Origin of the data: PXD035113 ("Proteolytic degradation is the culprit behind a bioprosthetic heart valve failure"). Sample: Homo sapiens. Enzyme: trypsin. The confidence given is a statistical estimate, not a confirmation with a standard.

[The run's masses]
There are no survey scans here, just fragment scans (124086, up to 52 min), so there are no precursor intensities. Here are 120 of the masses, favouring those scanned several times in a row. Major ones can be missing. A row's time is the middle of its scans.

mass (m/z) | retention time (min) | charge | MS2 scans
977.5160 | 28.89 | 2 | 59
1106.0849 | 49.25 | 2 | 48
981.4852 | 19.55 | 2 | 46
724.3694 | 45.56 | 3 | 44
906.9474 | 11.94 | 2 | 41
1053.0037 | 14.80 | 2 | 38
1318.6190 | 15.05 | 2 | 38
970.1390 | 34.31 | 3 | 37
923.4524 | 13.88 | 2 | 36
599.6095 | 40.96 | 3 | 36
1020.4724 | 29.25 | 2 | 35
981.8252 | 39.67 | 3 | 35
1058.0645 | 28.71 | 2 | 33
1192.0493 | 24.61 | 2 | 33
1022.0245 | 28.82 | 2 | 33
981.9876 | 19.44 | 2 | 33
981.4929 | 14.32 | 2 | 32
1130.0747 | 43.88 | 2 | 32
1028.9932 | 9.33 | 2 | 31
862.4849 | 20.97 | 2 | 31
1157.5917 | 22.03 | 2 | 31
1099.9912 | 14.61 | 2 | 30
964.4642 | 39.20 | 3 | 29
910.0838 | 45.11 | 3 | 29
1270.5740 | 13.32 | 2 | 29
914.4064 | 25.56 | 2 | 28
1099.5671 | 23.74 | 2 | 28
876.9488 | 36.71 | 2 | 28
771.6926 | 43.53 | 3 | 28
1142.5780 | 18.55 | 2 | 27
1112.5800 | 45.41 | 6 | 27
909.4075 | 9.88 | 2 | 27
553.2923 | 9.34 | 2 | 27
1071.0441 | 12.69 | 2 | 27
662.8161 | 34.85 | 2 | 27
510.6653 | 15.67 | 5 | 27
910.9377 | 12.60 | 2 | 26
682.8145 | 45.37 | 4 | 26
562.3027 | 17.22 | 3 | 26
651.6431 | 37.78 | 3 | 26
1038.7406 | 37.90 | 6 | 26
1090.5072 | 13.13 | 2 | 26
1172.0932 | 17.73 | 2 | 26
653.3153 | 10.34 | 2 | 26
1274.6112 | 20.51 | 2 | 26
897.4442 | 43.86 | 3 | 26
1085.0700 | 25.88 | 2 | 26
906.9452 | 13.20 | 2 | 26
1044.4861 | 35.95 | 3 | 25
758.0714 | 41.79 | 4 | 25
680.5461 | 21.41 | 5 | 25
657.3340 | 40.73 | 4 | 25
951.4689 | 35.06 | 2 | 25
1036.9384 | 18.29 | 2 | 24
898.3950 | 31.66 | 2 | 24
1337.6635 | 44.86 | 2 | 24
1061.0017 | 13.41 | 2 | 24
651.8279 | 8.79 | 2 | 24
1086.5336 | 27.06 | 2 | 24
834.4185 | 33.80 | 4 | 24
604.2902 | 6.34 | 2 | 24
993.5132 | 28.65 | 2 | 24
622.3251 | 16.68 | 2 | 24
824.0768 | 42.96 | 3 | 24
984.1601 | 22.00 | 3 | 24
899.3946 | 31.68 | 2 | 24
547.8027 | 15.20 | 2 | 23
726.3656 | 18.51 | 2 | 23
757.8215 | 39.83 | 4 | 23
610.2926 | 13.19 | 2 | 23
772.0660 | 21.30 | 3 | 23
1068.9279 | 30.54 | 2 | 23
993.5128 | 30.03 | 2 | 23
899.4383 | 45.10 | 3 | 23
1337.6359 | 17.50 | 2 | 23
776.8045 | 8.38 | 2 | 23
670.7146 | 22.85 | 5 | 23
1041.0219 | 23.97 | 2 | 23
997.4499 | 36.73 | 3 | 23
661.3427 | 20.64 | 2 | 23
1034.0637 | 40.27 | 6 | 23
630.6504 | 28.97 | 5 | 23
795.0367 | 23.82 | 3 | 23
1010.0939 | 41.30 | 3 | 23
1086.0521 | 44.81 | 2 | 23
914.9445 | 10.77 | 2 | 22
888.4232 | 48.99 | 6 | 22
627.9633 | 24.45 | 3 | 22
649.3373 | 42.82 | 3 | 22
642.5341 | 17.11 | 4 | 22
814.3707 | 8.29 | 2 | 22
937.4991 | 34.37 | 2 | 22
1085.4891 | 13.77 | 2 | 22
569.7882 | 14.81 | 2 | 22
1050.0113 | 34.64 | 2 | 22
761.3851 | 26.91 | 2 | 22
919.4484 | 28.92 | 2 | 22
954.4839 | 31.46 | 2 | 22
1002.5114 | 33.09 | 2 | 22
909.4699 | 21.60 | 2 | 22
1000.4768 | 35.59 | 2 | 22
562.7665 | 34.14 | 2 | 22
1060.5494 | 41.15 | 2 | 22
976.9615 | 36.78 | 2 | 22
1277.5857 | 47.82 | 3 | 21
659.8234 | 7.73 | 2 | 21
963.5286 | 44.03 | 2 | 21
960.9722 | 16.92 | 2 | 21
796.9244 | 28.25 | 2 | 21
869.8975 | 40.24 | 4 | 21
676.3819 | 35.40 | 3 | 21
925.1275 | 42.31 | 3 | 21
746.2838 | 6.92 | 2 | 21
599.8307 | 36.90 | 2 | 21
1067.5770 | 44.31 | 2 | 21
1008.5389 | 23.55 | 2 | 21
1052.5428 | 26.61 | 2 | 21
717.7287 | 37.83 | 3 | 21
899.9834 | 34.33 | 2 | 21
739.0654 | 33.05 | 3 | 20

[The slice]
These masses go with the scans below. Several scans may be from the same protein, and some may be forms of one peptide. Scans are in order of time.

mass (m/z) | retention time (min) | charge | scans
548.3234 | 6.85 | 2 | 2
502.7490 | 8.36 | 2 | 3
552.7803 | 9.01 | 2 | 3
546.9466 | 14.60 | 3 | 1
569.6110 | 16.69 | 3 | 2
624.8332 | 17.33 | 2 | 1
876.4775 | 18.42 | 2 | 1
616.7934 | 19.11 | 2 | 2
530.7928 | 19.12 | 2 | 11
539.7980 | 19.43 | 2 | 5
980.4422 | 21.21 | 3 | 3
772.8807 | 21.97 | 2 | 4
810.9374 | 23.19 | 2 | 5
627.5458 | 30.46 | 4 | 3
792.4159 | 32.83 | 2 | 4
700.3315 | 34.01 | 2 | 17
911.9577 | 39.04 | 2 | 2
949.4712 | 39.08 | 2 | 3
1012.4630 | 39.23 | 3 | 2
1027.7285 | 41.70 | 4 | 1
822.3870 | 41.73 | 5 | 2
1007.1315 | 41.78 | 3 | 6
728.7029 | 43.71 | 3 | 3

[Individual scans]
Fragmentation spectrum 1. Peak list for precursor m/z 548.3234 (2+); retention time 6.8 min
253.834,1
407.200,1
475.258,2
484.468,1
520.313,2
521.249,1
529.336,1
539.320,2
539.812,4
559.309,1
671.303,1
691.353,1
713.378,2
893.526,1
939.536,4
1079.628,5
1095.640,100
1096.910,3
Peak annotations: y4+ (475.26) | y6+ (713.38) | precursor-H2O++ (539.32) | precursor-NH3++ (539.81) | precursor+ (1095.64)
Best candidate: LRLHTVNSR 90%

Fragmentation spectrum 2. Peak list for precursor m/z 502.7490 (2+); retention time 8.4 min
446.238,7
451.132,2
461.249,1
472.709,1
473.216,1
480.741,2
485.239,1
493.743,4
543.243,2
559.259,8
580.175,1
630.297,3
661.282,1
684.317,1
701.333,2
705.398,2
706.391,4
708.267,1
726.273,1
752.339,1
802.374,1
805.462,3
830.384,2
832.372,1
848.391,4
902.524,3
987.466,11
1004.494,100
Peak annotations: y4+ (446.24) | y7+ (848.39) | b4+ (559.26) | b5+ (630.30) | b6+ (701.33) | b7+ (830.38) | y5-H2O+ (543.24) | b6-NH3+ (684.32) | precursor-H2O++ (493.74) | precursor+ (1004.49)
Best candidate: RTWDAAER 99%

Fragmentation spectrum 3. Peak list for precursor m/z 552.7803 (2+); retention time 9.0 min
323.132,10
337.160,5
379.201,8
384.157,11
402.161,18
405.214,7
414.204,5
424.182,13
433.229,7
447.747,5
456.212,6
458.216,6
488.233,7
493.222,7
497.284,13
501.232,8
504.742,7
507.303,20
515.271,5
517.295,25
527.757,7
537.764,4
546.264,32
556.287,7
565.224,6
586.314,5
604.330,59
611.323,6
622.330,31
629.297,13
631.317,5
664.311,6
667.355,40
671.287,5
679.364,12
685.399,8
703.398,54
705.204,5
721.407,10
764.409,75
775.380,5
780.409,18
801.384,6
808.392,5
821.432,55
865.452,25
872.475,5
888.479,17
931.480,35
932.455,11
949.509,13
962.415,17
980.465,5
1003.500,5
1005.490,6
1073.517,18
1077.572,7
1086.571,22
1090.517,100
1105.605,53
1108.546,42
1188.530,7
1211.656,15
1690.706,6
Peak annotations: y5+ (517.30) | y6+ (604.33) | y7+ (703.40) | y9+ (888.48) | y10+ (1003.50) | b4+ (402.16) | b5+ (501.23) | y6-H2O+ (586.31)
Best candidate: TDGQVSGEAIK 99%

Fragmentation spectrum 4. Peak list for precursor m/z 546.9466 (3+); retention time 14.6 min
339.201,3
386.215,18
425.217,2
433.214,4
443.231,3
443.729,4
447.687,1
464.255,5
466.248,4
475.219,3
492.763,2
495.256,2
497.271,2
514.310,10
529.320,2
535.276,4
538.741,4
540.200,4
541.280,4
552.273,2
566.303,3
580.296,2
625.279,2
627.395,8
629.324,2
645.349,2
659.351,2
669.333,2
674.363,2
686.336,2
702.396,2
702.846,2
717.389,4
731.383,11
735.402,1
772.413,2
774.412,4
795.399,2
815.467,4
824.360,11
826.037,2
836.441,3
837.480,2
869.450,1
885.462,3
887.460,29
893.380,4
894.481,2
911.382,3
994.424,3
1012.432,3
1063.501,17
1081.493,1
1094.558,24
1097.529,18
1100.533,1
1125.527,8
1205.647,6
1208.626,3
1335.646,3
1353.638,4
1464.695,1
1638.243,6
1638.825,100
Peak annotations: y3+ (386.22) | y4+ (514.31) | y5+ (627.40) | y7+ (815.47) | y11+ (1335.65) | b3+ (433.21) | b4+ (580.30) | b6+ (824.36) | b7+ (911.38) | b8+ (1012.43) | b9+ (1125.53) | b12+ (1464.70) | b7-H2O+ (893.38) | b7-NH3++ (447.69) | b8-H2O+ (994.42) | a9+ (1097.53) | precursor-NH3+++ (541.28) | precursor+ (1638.83)
Best candidate: FREFEDSTLKPNR 99%

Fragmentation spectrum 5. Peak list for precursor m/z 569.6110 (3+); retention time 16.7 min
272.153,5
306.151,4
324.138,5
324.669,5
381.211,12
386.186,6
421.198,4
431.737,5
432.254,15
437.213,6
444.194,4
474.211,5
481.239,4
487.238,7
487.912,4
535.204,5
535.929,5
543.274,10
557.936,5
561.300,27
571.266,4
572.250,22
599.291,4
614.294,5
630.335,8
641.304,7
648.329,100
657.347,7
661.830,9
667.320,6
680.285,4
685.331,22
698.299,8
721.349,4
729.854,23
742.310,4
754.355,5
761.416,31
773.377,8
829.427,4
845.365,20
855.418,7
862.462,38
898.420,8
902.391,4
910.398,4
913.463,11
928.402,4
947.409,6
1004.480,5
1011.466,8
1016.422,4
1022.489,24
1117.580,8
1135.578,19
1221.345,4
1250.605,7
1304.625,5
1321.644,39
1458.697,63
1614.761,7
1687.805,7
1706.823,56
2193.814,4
Peak annotations: y3+ (432.25) | y4+ (561.30) | y5+ (648.33) | y5++ (324.67) | y6+ (761.42) | y6++ (381.21) | y7+ (862.46) | y7++ (431.74) | y8+ (1022.49) | y9+ (1135.58) | y10+ (1250.61) | y11+ (1321.64) | y12+ (1458.70) | y12++ (729.85) | y13+++ (535.93) | b3+ (386.19) | b5+ (572.25) | b6+ (685.33) | b7+ (845.37) | y8-H2O+ (1004.48) | y11-NH3+ (1304.63) | b6-H2O+ (667.32) | b8-H2O+ (928.40) | precursor+ (1706.82) | internal HADI (437.21)
Best candidate: TFHADIC(cam)TLSEKER 99%

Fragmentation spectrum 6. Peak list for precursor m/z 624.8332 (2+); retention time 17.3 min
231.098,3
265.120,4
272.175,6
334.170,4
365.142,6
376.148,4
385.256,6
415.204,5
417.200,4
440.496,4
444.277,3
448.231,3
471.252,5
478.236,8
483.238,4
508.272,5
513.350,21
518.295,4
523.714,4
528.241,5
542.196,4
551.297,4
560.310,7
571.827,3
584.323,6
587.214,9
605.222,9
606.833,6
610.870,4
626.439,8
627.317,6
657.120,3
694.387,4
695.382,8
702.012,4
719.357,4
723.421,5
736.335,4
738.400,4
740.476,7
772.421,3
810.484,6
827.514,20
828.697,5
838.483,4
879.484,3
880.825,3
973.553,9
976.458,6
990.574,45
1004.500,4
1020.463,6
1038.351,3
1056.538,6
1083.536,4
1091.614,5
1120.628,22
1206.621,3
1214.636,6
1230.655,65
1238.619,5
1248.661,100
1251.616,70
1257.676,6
Peak annotations: y2+ (272.18) | y3+ (385.26) | y4+ (513.35) | y5+ (626.44) | y6+ (740.48) | y7+ (827.51) | y8+ (990.57) | y9++ (560.31) | y7-NH3+ (810.48) | y8-NH3+ (973.55) | y9-H2O++ (551.30) | b5-H2O+ (605.22) | b9-H2O+ (1056.54) | a2+ (231.10) | precursor+ (1248.66)
Best candidate: EEYSNLKLPR 99%

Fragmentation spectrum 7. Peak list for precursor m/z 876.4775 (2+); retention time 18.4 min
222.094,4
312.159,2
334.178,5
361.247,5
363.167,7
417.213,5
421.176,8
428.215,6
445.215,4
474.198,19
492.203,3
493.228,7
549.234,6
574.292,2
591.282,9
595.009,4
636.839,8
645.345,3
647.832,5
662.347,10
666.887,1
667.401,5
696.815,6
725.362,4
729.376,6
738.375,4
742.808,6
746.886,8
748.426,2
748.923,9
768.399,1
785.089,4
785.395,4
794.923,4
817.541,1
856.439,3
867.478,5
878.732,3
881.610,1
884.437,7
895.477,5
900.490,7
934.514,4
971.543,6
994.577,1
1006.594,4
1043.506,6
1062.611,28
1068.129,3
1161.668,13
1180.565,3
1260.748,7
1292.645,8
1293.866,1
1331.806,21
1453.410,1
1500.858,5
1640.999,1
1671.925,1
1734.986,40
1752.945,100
Peak annotations: y3+ (361.25) | y10+ (1062.61) | y11+ (1161.67) | y12+ (1260.75) | y13+ (1331.81) | b3+ (421.18) | b5+ (591.28) | b8+ (884.44) | b12+ (1292.65) | b14++ (746.89) | b4-H2O+ (474.20) | b14-NH3++ (738.38) | b15-NH3++ (794.92) | a8+ (856.44) | precursor-H2O++ (867.48) | internal YAV (334.18) | internal QYA (363.17)
Best candidate: EQYAVVGHSAHIVTLK 99%

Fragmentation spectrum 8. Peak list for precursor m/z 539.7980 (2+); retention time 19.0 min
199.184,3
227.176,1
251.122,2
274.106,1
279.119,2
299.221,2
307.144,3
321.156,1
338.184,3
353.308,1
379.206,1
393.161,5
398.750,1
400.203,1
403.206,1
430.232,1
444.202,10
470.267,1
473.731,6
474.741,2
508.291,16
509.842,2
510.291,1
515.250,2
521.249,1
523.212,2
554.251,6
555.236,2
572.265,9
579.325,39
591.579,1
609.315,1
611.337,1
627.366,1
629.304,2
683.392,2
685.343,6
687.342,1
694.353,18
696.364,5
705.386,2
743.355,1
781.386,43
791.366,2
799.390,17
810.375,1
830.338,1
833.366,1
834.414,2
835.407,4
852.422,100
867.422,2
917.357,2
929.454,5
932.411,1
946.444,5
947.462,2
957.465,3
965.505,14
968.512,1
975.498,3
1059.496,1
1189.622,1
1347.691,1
Peak annotations: y2+ (338.18) | y4+ (508.29) | y5+ (579.33) | y6+ (694.35) | y7+ (781.39) | y8+ (852.42) | y9+ (965.51) | b2+ (227.18) | y2-NH3+ (321.16) | y8-H2O+ (834.41) | y9-NH3++ (474.74) | a2+ (199.18) | internal ASD (274.11)
Best candidate: LLASDAGLYR 99%

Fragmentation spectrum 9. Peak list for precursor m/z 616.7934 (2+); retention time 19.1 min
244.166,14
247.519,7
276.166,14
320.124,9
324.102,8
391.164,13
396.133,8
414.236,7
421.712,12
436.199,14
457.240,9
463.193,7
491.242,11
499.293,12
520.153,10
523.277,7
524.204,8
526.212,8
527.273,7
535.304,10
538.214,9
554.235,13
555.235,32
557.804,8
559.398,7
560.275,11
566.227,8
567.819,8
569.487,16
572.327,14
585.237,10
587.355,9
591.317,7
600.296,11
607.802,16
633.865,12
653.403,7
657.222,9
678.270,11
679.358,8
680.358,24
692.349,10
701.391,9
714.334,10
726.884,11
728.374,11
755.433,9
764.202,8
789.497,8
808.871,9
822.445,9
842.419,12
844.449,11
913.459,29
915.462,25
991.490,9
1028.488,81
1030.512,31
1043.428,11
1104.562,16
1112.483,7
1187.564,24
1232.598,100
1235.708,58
Peak annotations: y2+ (244.17) | y5+ (679.36) | y6+ (842.42) | y6++ (421.71) | y7+ (913.46) | y7++ (457.24) | y8+ (1028.49) | b2+ (320.12) | b3+ (391.16) | b4+ (554.24) | internal C(cam)FK (436.20)
Best candidate: (cam)-FDAYC(cam)FKPK 80% / other 20%

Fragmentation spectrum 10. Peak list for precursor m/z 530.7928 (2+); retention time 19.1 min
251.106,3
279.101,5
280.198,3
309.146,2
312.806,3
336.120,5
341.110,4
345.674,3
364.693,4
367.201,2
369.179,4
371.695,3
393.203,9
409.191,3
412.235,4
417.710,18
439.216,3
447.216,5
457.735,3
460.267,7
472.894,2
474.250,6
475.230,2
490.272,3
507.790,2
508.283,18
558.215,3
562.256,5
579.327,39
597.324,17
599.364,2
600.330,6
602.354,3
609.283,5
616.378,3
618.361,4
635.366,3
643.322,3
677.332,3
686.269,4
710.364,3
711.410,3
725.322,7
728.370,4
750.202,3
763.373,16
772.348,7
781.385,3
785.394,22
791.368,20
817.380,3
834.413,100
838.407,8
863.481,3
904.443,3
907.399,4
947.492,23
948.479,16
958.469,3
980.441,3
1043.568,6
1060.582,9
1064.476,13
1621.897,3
Against scan 8, this peptide measures about 18.01 Da lighter. Recurring here: scan 8's y4+ and y5+. Shifted by that mass: scan 8's y7+ to 763.37, y8+ to 834.41, y9+ to 947.49.
Peak annotations: y4+ (508.28) | y5+ (579.33) | y7+ (763.37) | y8+ (834.41) | y8++ (417.71) | y9+ (947.49) | y9++ (474.25) | y6-NH3+ (677.33) | y8-NH3+ (817.38) | y8-NH3++ (409.19) | b3-H2O+ (280.20) | precursor+ (1060.58) | internal LAS(-h2o)D (369.18)
Best candidate: LLAS(-h2o)DAGLYR 55% / LLASD(-h2o)AGLYR 30%
Localization is not certain.

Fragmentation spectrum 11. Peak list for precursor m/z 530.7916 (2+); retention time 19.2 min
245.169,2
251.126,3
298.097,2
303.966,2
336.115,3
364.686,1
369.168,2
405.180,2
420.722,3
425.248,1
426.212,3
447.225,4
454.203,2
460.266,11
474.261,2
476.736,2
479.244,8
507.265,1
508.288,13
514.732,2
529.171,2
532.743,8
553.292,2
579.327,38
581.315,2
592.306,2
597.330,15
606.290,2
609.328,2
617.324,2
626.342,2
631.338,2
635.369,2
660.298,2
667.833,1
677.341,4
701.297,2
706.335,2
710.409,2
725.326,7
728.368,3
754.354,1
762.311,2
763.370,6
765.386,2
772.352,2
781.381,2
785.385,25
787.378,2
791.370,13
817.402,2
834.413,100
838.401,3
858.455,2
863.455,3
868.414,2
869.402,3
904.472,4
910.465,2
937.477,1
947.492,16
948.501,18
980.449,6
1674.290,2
Compared with scan 8, the neutral mass is about 18.01 Da lighter. The peaks in common include that scan's y4+ and y5+. Moved by the same mass: scan 8's y7+ to 763.37, y8+ to 834.41, y9+ to 947.49.
Peak annotations: y4+ (508.29) | y5+ (579.33) | y7+ (763.37) | y8+ (834.41) | y9+ (947.49) | b6+ (553.29) | b7-H2O+ (592.31) | y9+ M+1 (948.50)
Best candidate: LLASD(-h2o)AGLYR 50% / LLAS(-h2o)DAGLYR 35% / other 15%
Localization is not certain.

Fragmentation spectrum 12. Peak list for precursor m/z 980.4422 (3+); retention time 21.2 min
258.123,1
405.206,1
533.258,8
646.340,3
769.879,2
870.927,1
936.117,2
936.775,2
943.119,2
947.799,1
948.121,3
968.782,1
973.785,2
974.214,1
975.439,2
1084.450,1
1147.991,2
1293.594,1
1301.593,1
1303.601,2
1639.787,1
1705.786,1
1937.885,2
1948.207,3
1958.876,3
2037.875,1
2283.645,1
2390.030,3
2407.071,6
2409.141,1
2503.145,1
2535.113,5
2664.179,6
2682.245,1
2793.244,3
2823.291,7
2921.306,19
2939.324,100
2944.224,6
Peak annotations: y3+ (405.21) | y4+ (533.26) | y5+ (646.34) | y22+ (2682.25) | b13++ (769.88) | b14+ (1639.79) | b15++ (870.93) | b20+ (2407.07) | b21+ (2535.11) | b22+ (2664.18) | b23+ (2793.24) | y4-H2O++ (258.12) | y11-H3PO4+ (1303.60) | b20-NH3+ (2390.03) | precursor-H3PO4+++ (947.80) | precursor+ (2939.32)
Best candidate: QEVNPVRQEIESETTS(ph)EEQIQEEK 80% / other 20%

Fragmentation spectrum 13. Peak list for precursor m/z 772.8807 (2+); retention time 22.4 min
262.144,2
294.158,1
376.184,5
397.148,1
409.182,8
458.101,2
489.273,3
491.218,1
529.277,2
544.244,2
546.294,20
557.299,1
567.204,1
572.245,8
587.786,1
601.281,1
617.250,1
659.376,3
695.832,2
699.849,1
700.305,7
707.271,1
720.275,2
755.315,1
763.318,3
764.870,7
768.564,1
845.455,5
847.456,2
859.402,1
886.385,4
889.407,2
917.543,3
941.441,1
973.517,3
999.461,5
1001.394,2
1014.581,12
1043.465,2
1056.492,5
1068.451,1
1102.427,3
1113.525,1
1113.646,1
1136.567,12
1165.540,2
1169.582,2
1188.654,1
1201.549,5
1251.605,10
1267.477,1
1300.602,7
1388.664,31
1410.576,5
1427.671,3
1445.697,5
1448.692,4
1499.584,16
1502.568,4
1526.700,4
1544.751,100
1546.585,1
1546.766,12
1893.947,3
Peak annotations: y2+ (262.14) | y3+ (376.18) | y4+ (489.27) | y5+ (546.29) | y6+ (659.38) | y7+ (845.46) | y8+ (973.52) | y9+ (1136.57) | y10+ (1251.61) | y11+ (1388.66) | y12+ (1445.70) | b3+ (294.16) | b4+ (409.18) | b5+ (572.25) | b6+ (700.31) | b7+ (886.39) | b8+ (999.46) | b9+ (1056.49) | b10+ (1169.58) | y12-H2O+ (1427.67) | precursor+ (1544.75)
Best candidate: VGHDYQWIGLNDK 99%

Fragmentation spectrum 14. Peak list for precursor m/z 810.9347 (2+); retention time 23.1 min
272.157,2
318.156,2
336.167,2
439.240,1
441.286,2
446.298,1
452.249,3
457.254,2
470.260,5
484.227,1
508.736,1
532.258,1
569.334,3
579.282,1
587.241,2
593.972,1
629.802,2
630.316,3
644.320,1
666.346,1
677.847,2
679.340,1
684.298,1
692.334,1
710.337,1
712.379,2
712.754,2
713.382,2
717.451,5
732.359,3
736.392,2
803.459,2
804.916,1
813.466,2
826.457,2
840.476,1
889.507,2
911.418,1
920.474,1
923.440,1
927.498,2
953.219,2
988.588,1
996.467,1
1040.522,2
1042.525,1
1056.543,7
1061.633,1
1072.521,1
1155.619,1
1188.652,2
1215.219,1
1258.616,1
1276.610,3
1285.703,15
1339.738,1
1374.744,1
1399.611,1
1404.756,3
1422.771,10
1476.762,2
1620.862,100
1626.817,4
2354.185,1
Peak annotations: y4+ (446.30) | y7+ (717.45) | y9+ (889.51) | y12+ (1188.65) | y13+ (1285.70) | y14+ (1422.77) | b3+ (336.17) | b7+ (732.36) | b13+ (1276.61) | y14-H2O+ (1404.76) | b3-H2O+ (318.16) | b12-H2O++ (579.28) | b13-H2O+ (1258.62) | b13-H2O++ (629.80) | b14-H2O++ (679.34) | precursor+ (1620.86)
Best candidate: PTHPEAVGDASLTVVK 90%

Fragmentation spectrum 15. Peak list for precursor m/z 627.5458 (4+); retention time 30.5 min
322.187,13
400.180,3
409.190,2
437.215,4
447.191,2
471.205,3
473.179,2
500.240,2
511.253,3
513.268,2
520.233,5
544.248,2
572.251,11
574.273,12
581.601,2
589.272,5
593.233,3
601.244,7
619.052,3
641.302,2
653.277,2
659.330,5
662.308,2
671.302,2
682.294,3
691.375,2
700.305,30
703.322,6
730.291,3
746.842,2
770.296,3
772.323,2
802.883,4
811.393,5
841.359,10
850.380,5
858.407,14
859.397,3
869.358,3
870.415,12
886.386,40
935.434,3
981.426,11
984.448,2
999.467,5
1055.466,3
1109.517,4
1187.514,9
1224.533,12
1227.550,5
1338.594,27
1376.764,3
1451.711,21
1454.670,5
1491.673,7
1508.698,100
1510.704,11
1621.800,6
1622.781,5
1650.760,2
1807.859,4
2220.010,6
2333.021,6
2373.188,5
Against scan 13, the neutral mass is about 962.41 Da heavier. Shared peaks include scan 13's b4+, b5+, b6+, b7+ and b8+. Shifted by that mass: that scan's y2+ to 1224.53 (y9+ here), y3+ to 1338.59 (y10+ here), y5+ to 1508.70 (y12+ here), y6+ to 1621.80 (y13+ here), y7+ to 1807.86 (y14+ here).
Peak annotations: y2+ (322.19) | y3+ (437.22) | y4+ (574.27) | y5+ (703.32) | y6+ (850.38) | y7+ (981.43) | y8+ (1109.52) | y9+ (1224.53) | y10+ (1338.59) | y12+ (1508.70) | y13+ (1621.80) | y13++ (811.39) | y14+ (1807.86) | b4+ (409.19) | b5+ (572.25) | b6+ (700.31) | b7+ (886.39) | b8+ (999.47) | b8++ (500.24) | b19+ (2333.02) | y12-NH3+ (1491.67) | y13-NH3++ (802.88) | b6-H2O+ (682.29) | b7-NH3+ (869.36) | b9-NH3++ (520.23) | a5+ (544.25) | internal GLND (400.18) | internal GHDY (473.18) | internal DYQW (593.23)
Best candidate: VGHDYQWIGLNDKMFEHDFR 99%

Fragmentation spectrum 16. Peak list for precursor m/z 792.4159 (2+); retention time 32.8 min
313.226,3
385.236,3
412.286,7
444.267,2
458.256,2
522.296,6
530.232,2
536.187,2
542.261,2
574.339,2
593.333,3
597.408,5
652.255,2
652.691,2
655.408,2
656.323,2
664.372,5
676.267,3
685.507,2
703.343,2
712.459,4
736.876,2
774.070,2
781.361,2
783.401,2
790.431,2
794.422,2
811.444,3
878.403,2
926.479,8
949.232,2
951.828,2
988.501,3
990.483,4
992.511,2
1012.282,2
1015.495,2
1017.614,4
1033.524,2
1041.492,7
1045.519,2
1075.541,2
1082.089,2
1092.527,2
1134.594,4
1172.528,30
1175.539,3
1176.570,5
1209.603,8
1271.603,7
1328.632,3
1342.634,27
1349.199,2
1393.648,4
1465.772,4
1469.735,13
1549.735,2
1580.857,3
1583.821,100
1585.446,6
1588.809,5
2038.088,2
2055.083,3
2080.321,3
Peak annotations: y4+ (522.30) | y5+ (593.33) | y6+ (664.37) | y7+ (811.44) | y8+ (926.48) | y9+ (1041.49) | y10+ (1172.53) | y11+ (1271.60) | y12+ (1342.63) | b3+ (313.23) | b4+ (412.29) | b11+ (1209.60) | y7-NH3+ (794.42) | b10-NH3+ (1045.52) | precursor-H2O++ (783.40) | precursor+ (1583.82)
Best candidate: LKAVMDDFAAFVEK 99%

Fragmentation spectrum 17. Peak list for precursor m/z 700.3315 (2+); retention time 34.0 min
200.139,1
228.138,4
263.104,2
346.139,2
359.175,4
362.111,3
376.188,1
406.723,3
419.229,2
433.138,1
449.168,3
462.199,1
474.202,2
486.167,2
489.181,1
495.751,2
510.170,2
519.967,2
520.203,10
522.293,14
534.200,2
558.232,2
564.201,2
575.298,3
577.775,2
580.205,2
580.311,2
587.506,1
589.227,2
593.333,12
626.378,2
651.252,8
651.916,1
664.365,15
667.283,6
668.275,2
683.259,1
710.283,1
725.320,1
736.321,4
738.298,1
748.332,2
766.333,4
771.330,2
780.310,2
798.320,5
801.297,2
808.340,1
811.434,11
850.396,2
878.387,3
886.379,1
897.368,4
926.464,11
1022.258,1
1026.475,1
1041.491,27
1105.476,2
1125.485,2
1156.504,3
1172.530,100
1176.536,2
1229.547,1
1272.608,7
Against scan 16, this peptide measures about 184.17 Da lighter. Recurring here: that scan's y4+, y5+, y6+, y7+, y8+, y9+ and y10+.
Peak annotations: y4+ (522.29) | y5+ (593.33) | y6+ (664.37) | y7+ (811.43) | y8+ (926.46) | y9+ (1041.49) | y10+ (1172.53) | b2+ (228.14) | b3+ (359.18) | b4+ (474.20) | b5+ (589.23) | a2+ (200.14) | internal DF (263.10) | internal FVE (376.19) | internal DDFA (449.17)
Best candidate: (cam)-AVMDDFAAFVEK 70% / other 30%

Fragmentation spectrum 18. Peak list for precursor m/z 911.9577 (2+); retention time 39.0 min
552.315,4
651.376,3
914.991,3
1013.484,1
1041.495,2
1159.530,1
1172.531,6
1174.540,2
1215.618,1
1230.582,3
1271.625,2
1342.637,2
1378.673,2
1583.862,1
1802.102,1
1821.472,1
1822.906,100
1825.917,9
Peak annotations: y9+ (1041.50) | y10+ (1172.53) | y12+ (1342.64) | b5+ (552.32) | b6+ (651.38) | b11+ (1230.58) | precursor+ (1822.91)
Best candidate: (pyro)-EQLKAVMDDFAAFVEK 35% / other 65%

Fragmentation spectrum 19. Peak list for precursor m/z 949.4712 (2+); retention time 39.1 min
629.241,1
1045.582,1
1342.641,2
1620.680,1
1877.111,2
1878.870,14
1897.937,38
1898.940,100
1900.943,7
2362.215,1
Peak annotations: y12+ (1342.64) | precursor+ (1897.94)
Best candidate: (cam)-EQLKAVMDDFAAFVEK 15% / EQLK(cam)AVMDDFAAFVEK 10% / E(cam)QLKAVMDDFAAFVEK 10% / other 65%
Localization is not certain.

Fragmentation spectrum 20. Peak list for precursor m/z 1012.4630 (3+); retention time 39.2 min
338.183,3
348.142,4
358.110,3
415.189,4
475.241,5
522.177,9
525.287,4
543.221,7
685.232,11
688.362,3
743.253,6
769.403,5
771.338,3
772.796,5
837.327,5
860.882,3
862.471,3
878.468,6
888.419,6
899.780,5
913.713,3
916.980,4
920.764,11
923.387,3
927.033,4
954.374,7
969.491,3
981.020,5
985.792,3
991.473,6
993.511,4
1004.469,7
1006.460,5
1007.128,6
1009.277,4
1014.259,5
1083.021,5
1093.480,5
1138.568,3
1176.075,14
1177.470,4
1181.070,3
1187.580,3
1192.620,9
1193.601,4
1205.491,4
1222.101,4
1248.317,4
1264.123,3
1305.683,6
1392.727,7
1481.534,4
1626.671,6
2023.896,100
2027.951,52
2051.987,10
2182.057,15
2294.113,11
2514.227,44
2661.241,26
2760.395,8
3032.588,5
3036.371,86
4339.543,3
Peak annotations: y2+ (338.18) | y3+ (475.24) | y10+ (1192.62) | y11+ (1305.68) | y12+ (1392.73) | y18+ (2051.99) | y20+ (2294.11) | y21++ (1176.08) | y22+ (2514.23) | y23+ (2661.24) | b4+ (522.18) | b5+ (685.23) | y12-NH3++ (688.36) | y20-H2O++ (1138.57) | b7-H2O+ (837.33) | precursor-H2O+++ (1006.46)
Best candidate: C(cam)DVM(ox)YGIEDTQDTVSLTVDGVVFHYR 90%

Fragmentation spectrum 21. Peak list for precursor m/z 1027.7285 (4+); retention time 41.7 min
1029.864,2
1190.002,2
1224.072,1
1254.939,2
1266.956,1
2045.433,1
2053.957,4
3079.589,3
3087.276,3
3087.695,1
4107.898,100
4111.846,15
Peak annotations: precursor+ (4107.90)
Best candidate: SPQETYDVYC(cam)YVDHLDGDVFHLTVPSKFTFEEAAK 60% / other 40%

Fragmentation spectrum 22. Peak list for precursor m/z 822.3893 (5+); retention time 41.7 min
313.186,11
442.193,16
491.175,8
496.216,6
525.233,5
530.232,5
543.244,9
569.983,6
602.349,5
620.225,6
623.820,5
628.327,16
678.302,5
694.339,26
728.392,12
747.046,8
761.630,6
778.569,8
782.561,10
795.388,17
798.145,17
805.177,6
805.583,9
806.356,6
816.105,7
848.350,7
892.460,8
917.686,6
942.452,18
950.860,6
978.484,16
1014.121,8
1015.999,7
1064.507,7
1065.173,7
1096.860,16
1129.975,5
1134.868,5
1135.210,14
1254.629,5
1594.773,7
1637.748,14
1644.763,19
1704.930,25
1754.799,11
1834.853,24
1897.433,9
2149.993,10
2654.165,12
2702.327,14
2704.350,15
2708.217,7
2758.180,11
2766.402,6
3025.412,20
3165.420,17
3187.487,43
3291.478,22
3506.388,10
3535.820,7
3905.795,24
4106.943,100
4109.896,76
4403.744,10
Peak annotations: y6+ (694.34) | y7+ (795.39) | y8+ (942.45) | y11+ (1254.63) | y24+ (2702.33) | y26+ (3025.41) | y27++ (1594.77) | y29+++ (1134.87) | b4+ (442.19) | b5+ (543.24) | b22+ (2654.17) | y33-H2O+ (3905.80) | b5-H2O+ (525.23) | internal PSK (313.19) | y29+++ M+1 (1135.21)
Best candidate: SPQETYDVYC(cam)YVDHLDGDVFHLTVPSKFTFEEAAK 90%

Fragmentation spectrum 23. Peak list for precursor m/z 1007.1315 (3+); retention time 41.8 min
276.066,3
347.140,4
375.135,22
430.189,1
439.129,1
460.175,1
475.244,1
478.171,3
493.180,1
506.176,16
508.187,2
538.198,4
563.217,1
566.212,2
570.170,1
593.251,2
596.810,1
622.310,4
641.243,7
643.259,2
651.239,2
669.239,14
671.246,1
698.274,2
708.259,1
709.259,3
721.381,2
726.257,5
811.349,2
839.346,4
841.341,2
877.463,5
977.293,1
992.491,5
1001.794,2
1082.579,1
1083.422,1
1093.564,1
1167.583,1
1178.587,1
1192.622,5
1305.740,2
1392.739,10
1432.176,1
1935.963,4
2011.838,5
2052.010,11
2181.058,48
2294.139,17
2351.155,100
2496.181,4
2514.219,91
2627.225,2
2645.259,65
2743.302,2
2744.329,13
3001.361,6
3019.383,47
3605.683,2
Relative to scan 20, this peptide measures about 15.99 Da lighter. Recurring here: scan 20's y3+, y10+, y12+, y18+, y20+ and y22+. Shifted by that mass: scan 20's b4+ to 506.18, b5+ to 669.24, y23+ to 2645.26.
Peak annotations: y3+ (475.24) | y4+ (622.31) | y5+ (721.38) | y7+ (877.46) | y8+ (992.49) | y10+ (1192.62) | y10++ (596.81) | y12+ (1392.74) | y18+ (2052.01) | y19+ (2181.06) | y20+ (2294.14) | y21+ (2351.16) | y22+ (2514.22) | y23+ (2645.26) | y24+ (2744.33) | b2+ (276.07) | b3+ (375.14) | b4+ (506.18) | b5+ (669.24) | b6+ (726.26) | b7+ (839.35) | b9+ (1083.42) | y21-NH3++ (1167.58) | y23-H2O+ (2627.23) | b6-H2O+ (708.26) | a3+ (347.14) | a5+ (641.24) | a7+ (811.35) | precursor+ (3019.38)
Best candidate: C(cam)DVMYGIEDTQDTVSLTVDGVVFHYR 99%

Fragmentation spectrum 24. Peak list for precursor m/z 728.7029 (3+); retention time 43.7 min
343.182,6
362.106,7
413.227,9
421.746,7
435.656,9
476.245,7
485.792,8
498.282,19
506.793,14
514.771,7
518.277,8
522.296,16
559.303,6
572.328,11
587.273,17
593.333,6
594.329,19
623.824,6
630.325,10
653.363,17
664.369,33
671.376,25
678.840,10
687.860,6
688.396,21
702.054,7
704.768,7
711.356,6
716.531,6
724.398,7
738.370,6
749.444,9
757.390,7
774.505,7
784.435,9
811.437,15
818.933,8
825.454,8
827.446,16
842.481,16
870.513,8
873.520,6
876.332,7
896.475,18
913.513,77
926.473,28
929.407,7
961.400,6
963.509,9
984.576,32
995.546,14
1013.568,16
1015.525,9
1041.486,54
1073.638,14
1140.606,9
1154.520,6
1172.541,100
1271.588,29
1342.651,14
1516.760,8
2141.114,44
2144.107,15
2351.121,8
Relative to scan 16, this peptide measures about 600.27 Da heavier. Recurring here: that scan's y5+, y6+, y7+, y8+, y9+, y10+, y11+ and y12+. Shifted by that mass: that scan's b3+ to 913.51 (b8+ here).
Peak annotations: y4+ (522.30) | y5+ (593.33) | y6+ (664.37) | y7+ (811.44) | y8+ (926.47) | y9+ (1041.49) | y10+ (1172.54) | y11+ (1271.59) | y12+ (1342.65) | y13++ (757.39) | b6+ (671.38) | b7+ (842.48) | b7++ (421.75) | b8+ (913.51) | b9++ (506.79) | y10-H2O+ (1154.52) | b6-H2O+ (653.36) | b7-NH3+ (825.45) | b7-NH3++ (413.23) | b8-NH3+ (896.48) | b9-NH3+ (995.55) | b9-NH3++ (498.28) | b12-NH3++ (678.84) | internal MDD (362.11)
Best candidate: ATKEQLK(carb)AVMDDFAAFVEK 90%

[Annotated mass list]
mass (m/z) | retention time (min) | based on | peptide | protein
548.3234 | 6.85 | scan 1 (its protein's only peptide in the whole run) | LRLHTVNSR | ZFHX3 (rests on one peptide)
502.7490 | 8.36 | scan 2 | RTWDAAER | VCAN
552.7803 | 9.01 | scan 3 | TDGQVSGEAIK | VCAN
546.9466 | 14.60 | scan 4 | FREFEDSTLKPNR | VCAN
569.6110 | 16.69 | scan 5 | TFHADIC(cam)TLSEKER | ALB
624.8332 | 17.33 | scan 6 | EEYSNLKLPR | ATRN
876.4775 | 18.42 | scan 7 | EQYAVVGHSAHIVTLK | ATRN
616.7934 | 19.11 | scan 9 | (cam)-FDAYC(cam)FKPK (uncertain) | VCAN, if the peptide is right
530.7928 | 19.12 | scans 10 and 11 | LLAS(-h2o)DAGLYR (site uncertain) | VCAN
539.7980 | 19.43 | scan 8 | LLASDAGLYR | VCAN
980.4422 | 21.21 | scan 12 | QEVNPVRQEIESETTS(ph)EEQIQEEK (uncertain) | VCAN, if the peptide is right
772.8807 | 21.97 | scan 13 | VGHDYQWIGLNDK | VCAN
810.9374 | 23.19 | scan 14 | PTHPEAVGDASLTVVK | VCAN
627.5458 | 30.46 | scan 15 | VGHDYQWIGLNDKMFEHDFR | VCAN
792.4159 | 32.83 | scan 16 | LKAVMDDFAAFVEK | ALB
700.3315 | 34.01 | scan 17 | (cam)-AVMDDFAAFVEK (uncertain) | ALB, if the peptide is right
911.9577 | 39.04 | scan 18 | (pyro)-EQLKAVMDDFAAFVEK (only a guess) | ALB, if the peptide is right
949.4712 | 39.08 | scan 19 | (cam)-EQLKAVMDDFAAFVEK (only a guess) | ALB, if the peptide is right
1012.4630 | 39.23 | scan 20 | C(cam)DVM(ox)YGIEDTQDTVSLTVDGVVFHYR | VCAN
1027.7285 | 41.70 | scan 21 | SPQETYDVYC(cam)YVDHLDGDVFHLTVPSKFTFEEAAK (uncertain) | VCAN, if the peptide is right
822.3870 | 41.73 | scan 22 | SPQETYDVYC(cam)YVDHLDGDVFHLTVPSKFTFEEAAK | VCAN
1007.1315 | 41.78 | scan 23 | C(cam)DVMYGIEDTQDTVSLTVDGVVFHYR | VCAN
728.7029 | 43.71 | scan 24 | ATKEQLK(carb)AVMDDFAAFVEK | ALB

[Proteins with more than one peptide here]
- Scans 2, 3, 4, 8, 10, 11, 13, 14, 15, 20, 22 and 23: 9 peptides of Versican core protein (VCAN, P13611). These scans cover residues 104-155, 234-268, 2524-2536, 2936-2946, 3188-3195 and 3219-3238 of its 3396 residues. Scans 9, 12 and 21 may belong here too.
- Scans 5, 16 and 24: 3 peptides of Albumin (ALB, P02768). These scans cover residues 532-545 and 563-581 of its 609 residues. Scans 17, 18 and 19 may belong here too.
- Scans 6 and 7: 2 peptides of Attractin (ATRN, O75882). These scans cover residues 332-341 and 440-455 of its 1429 residues.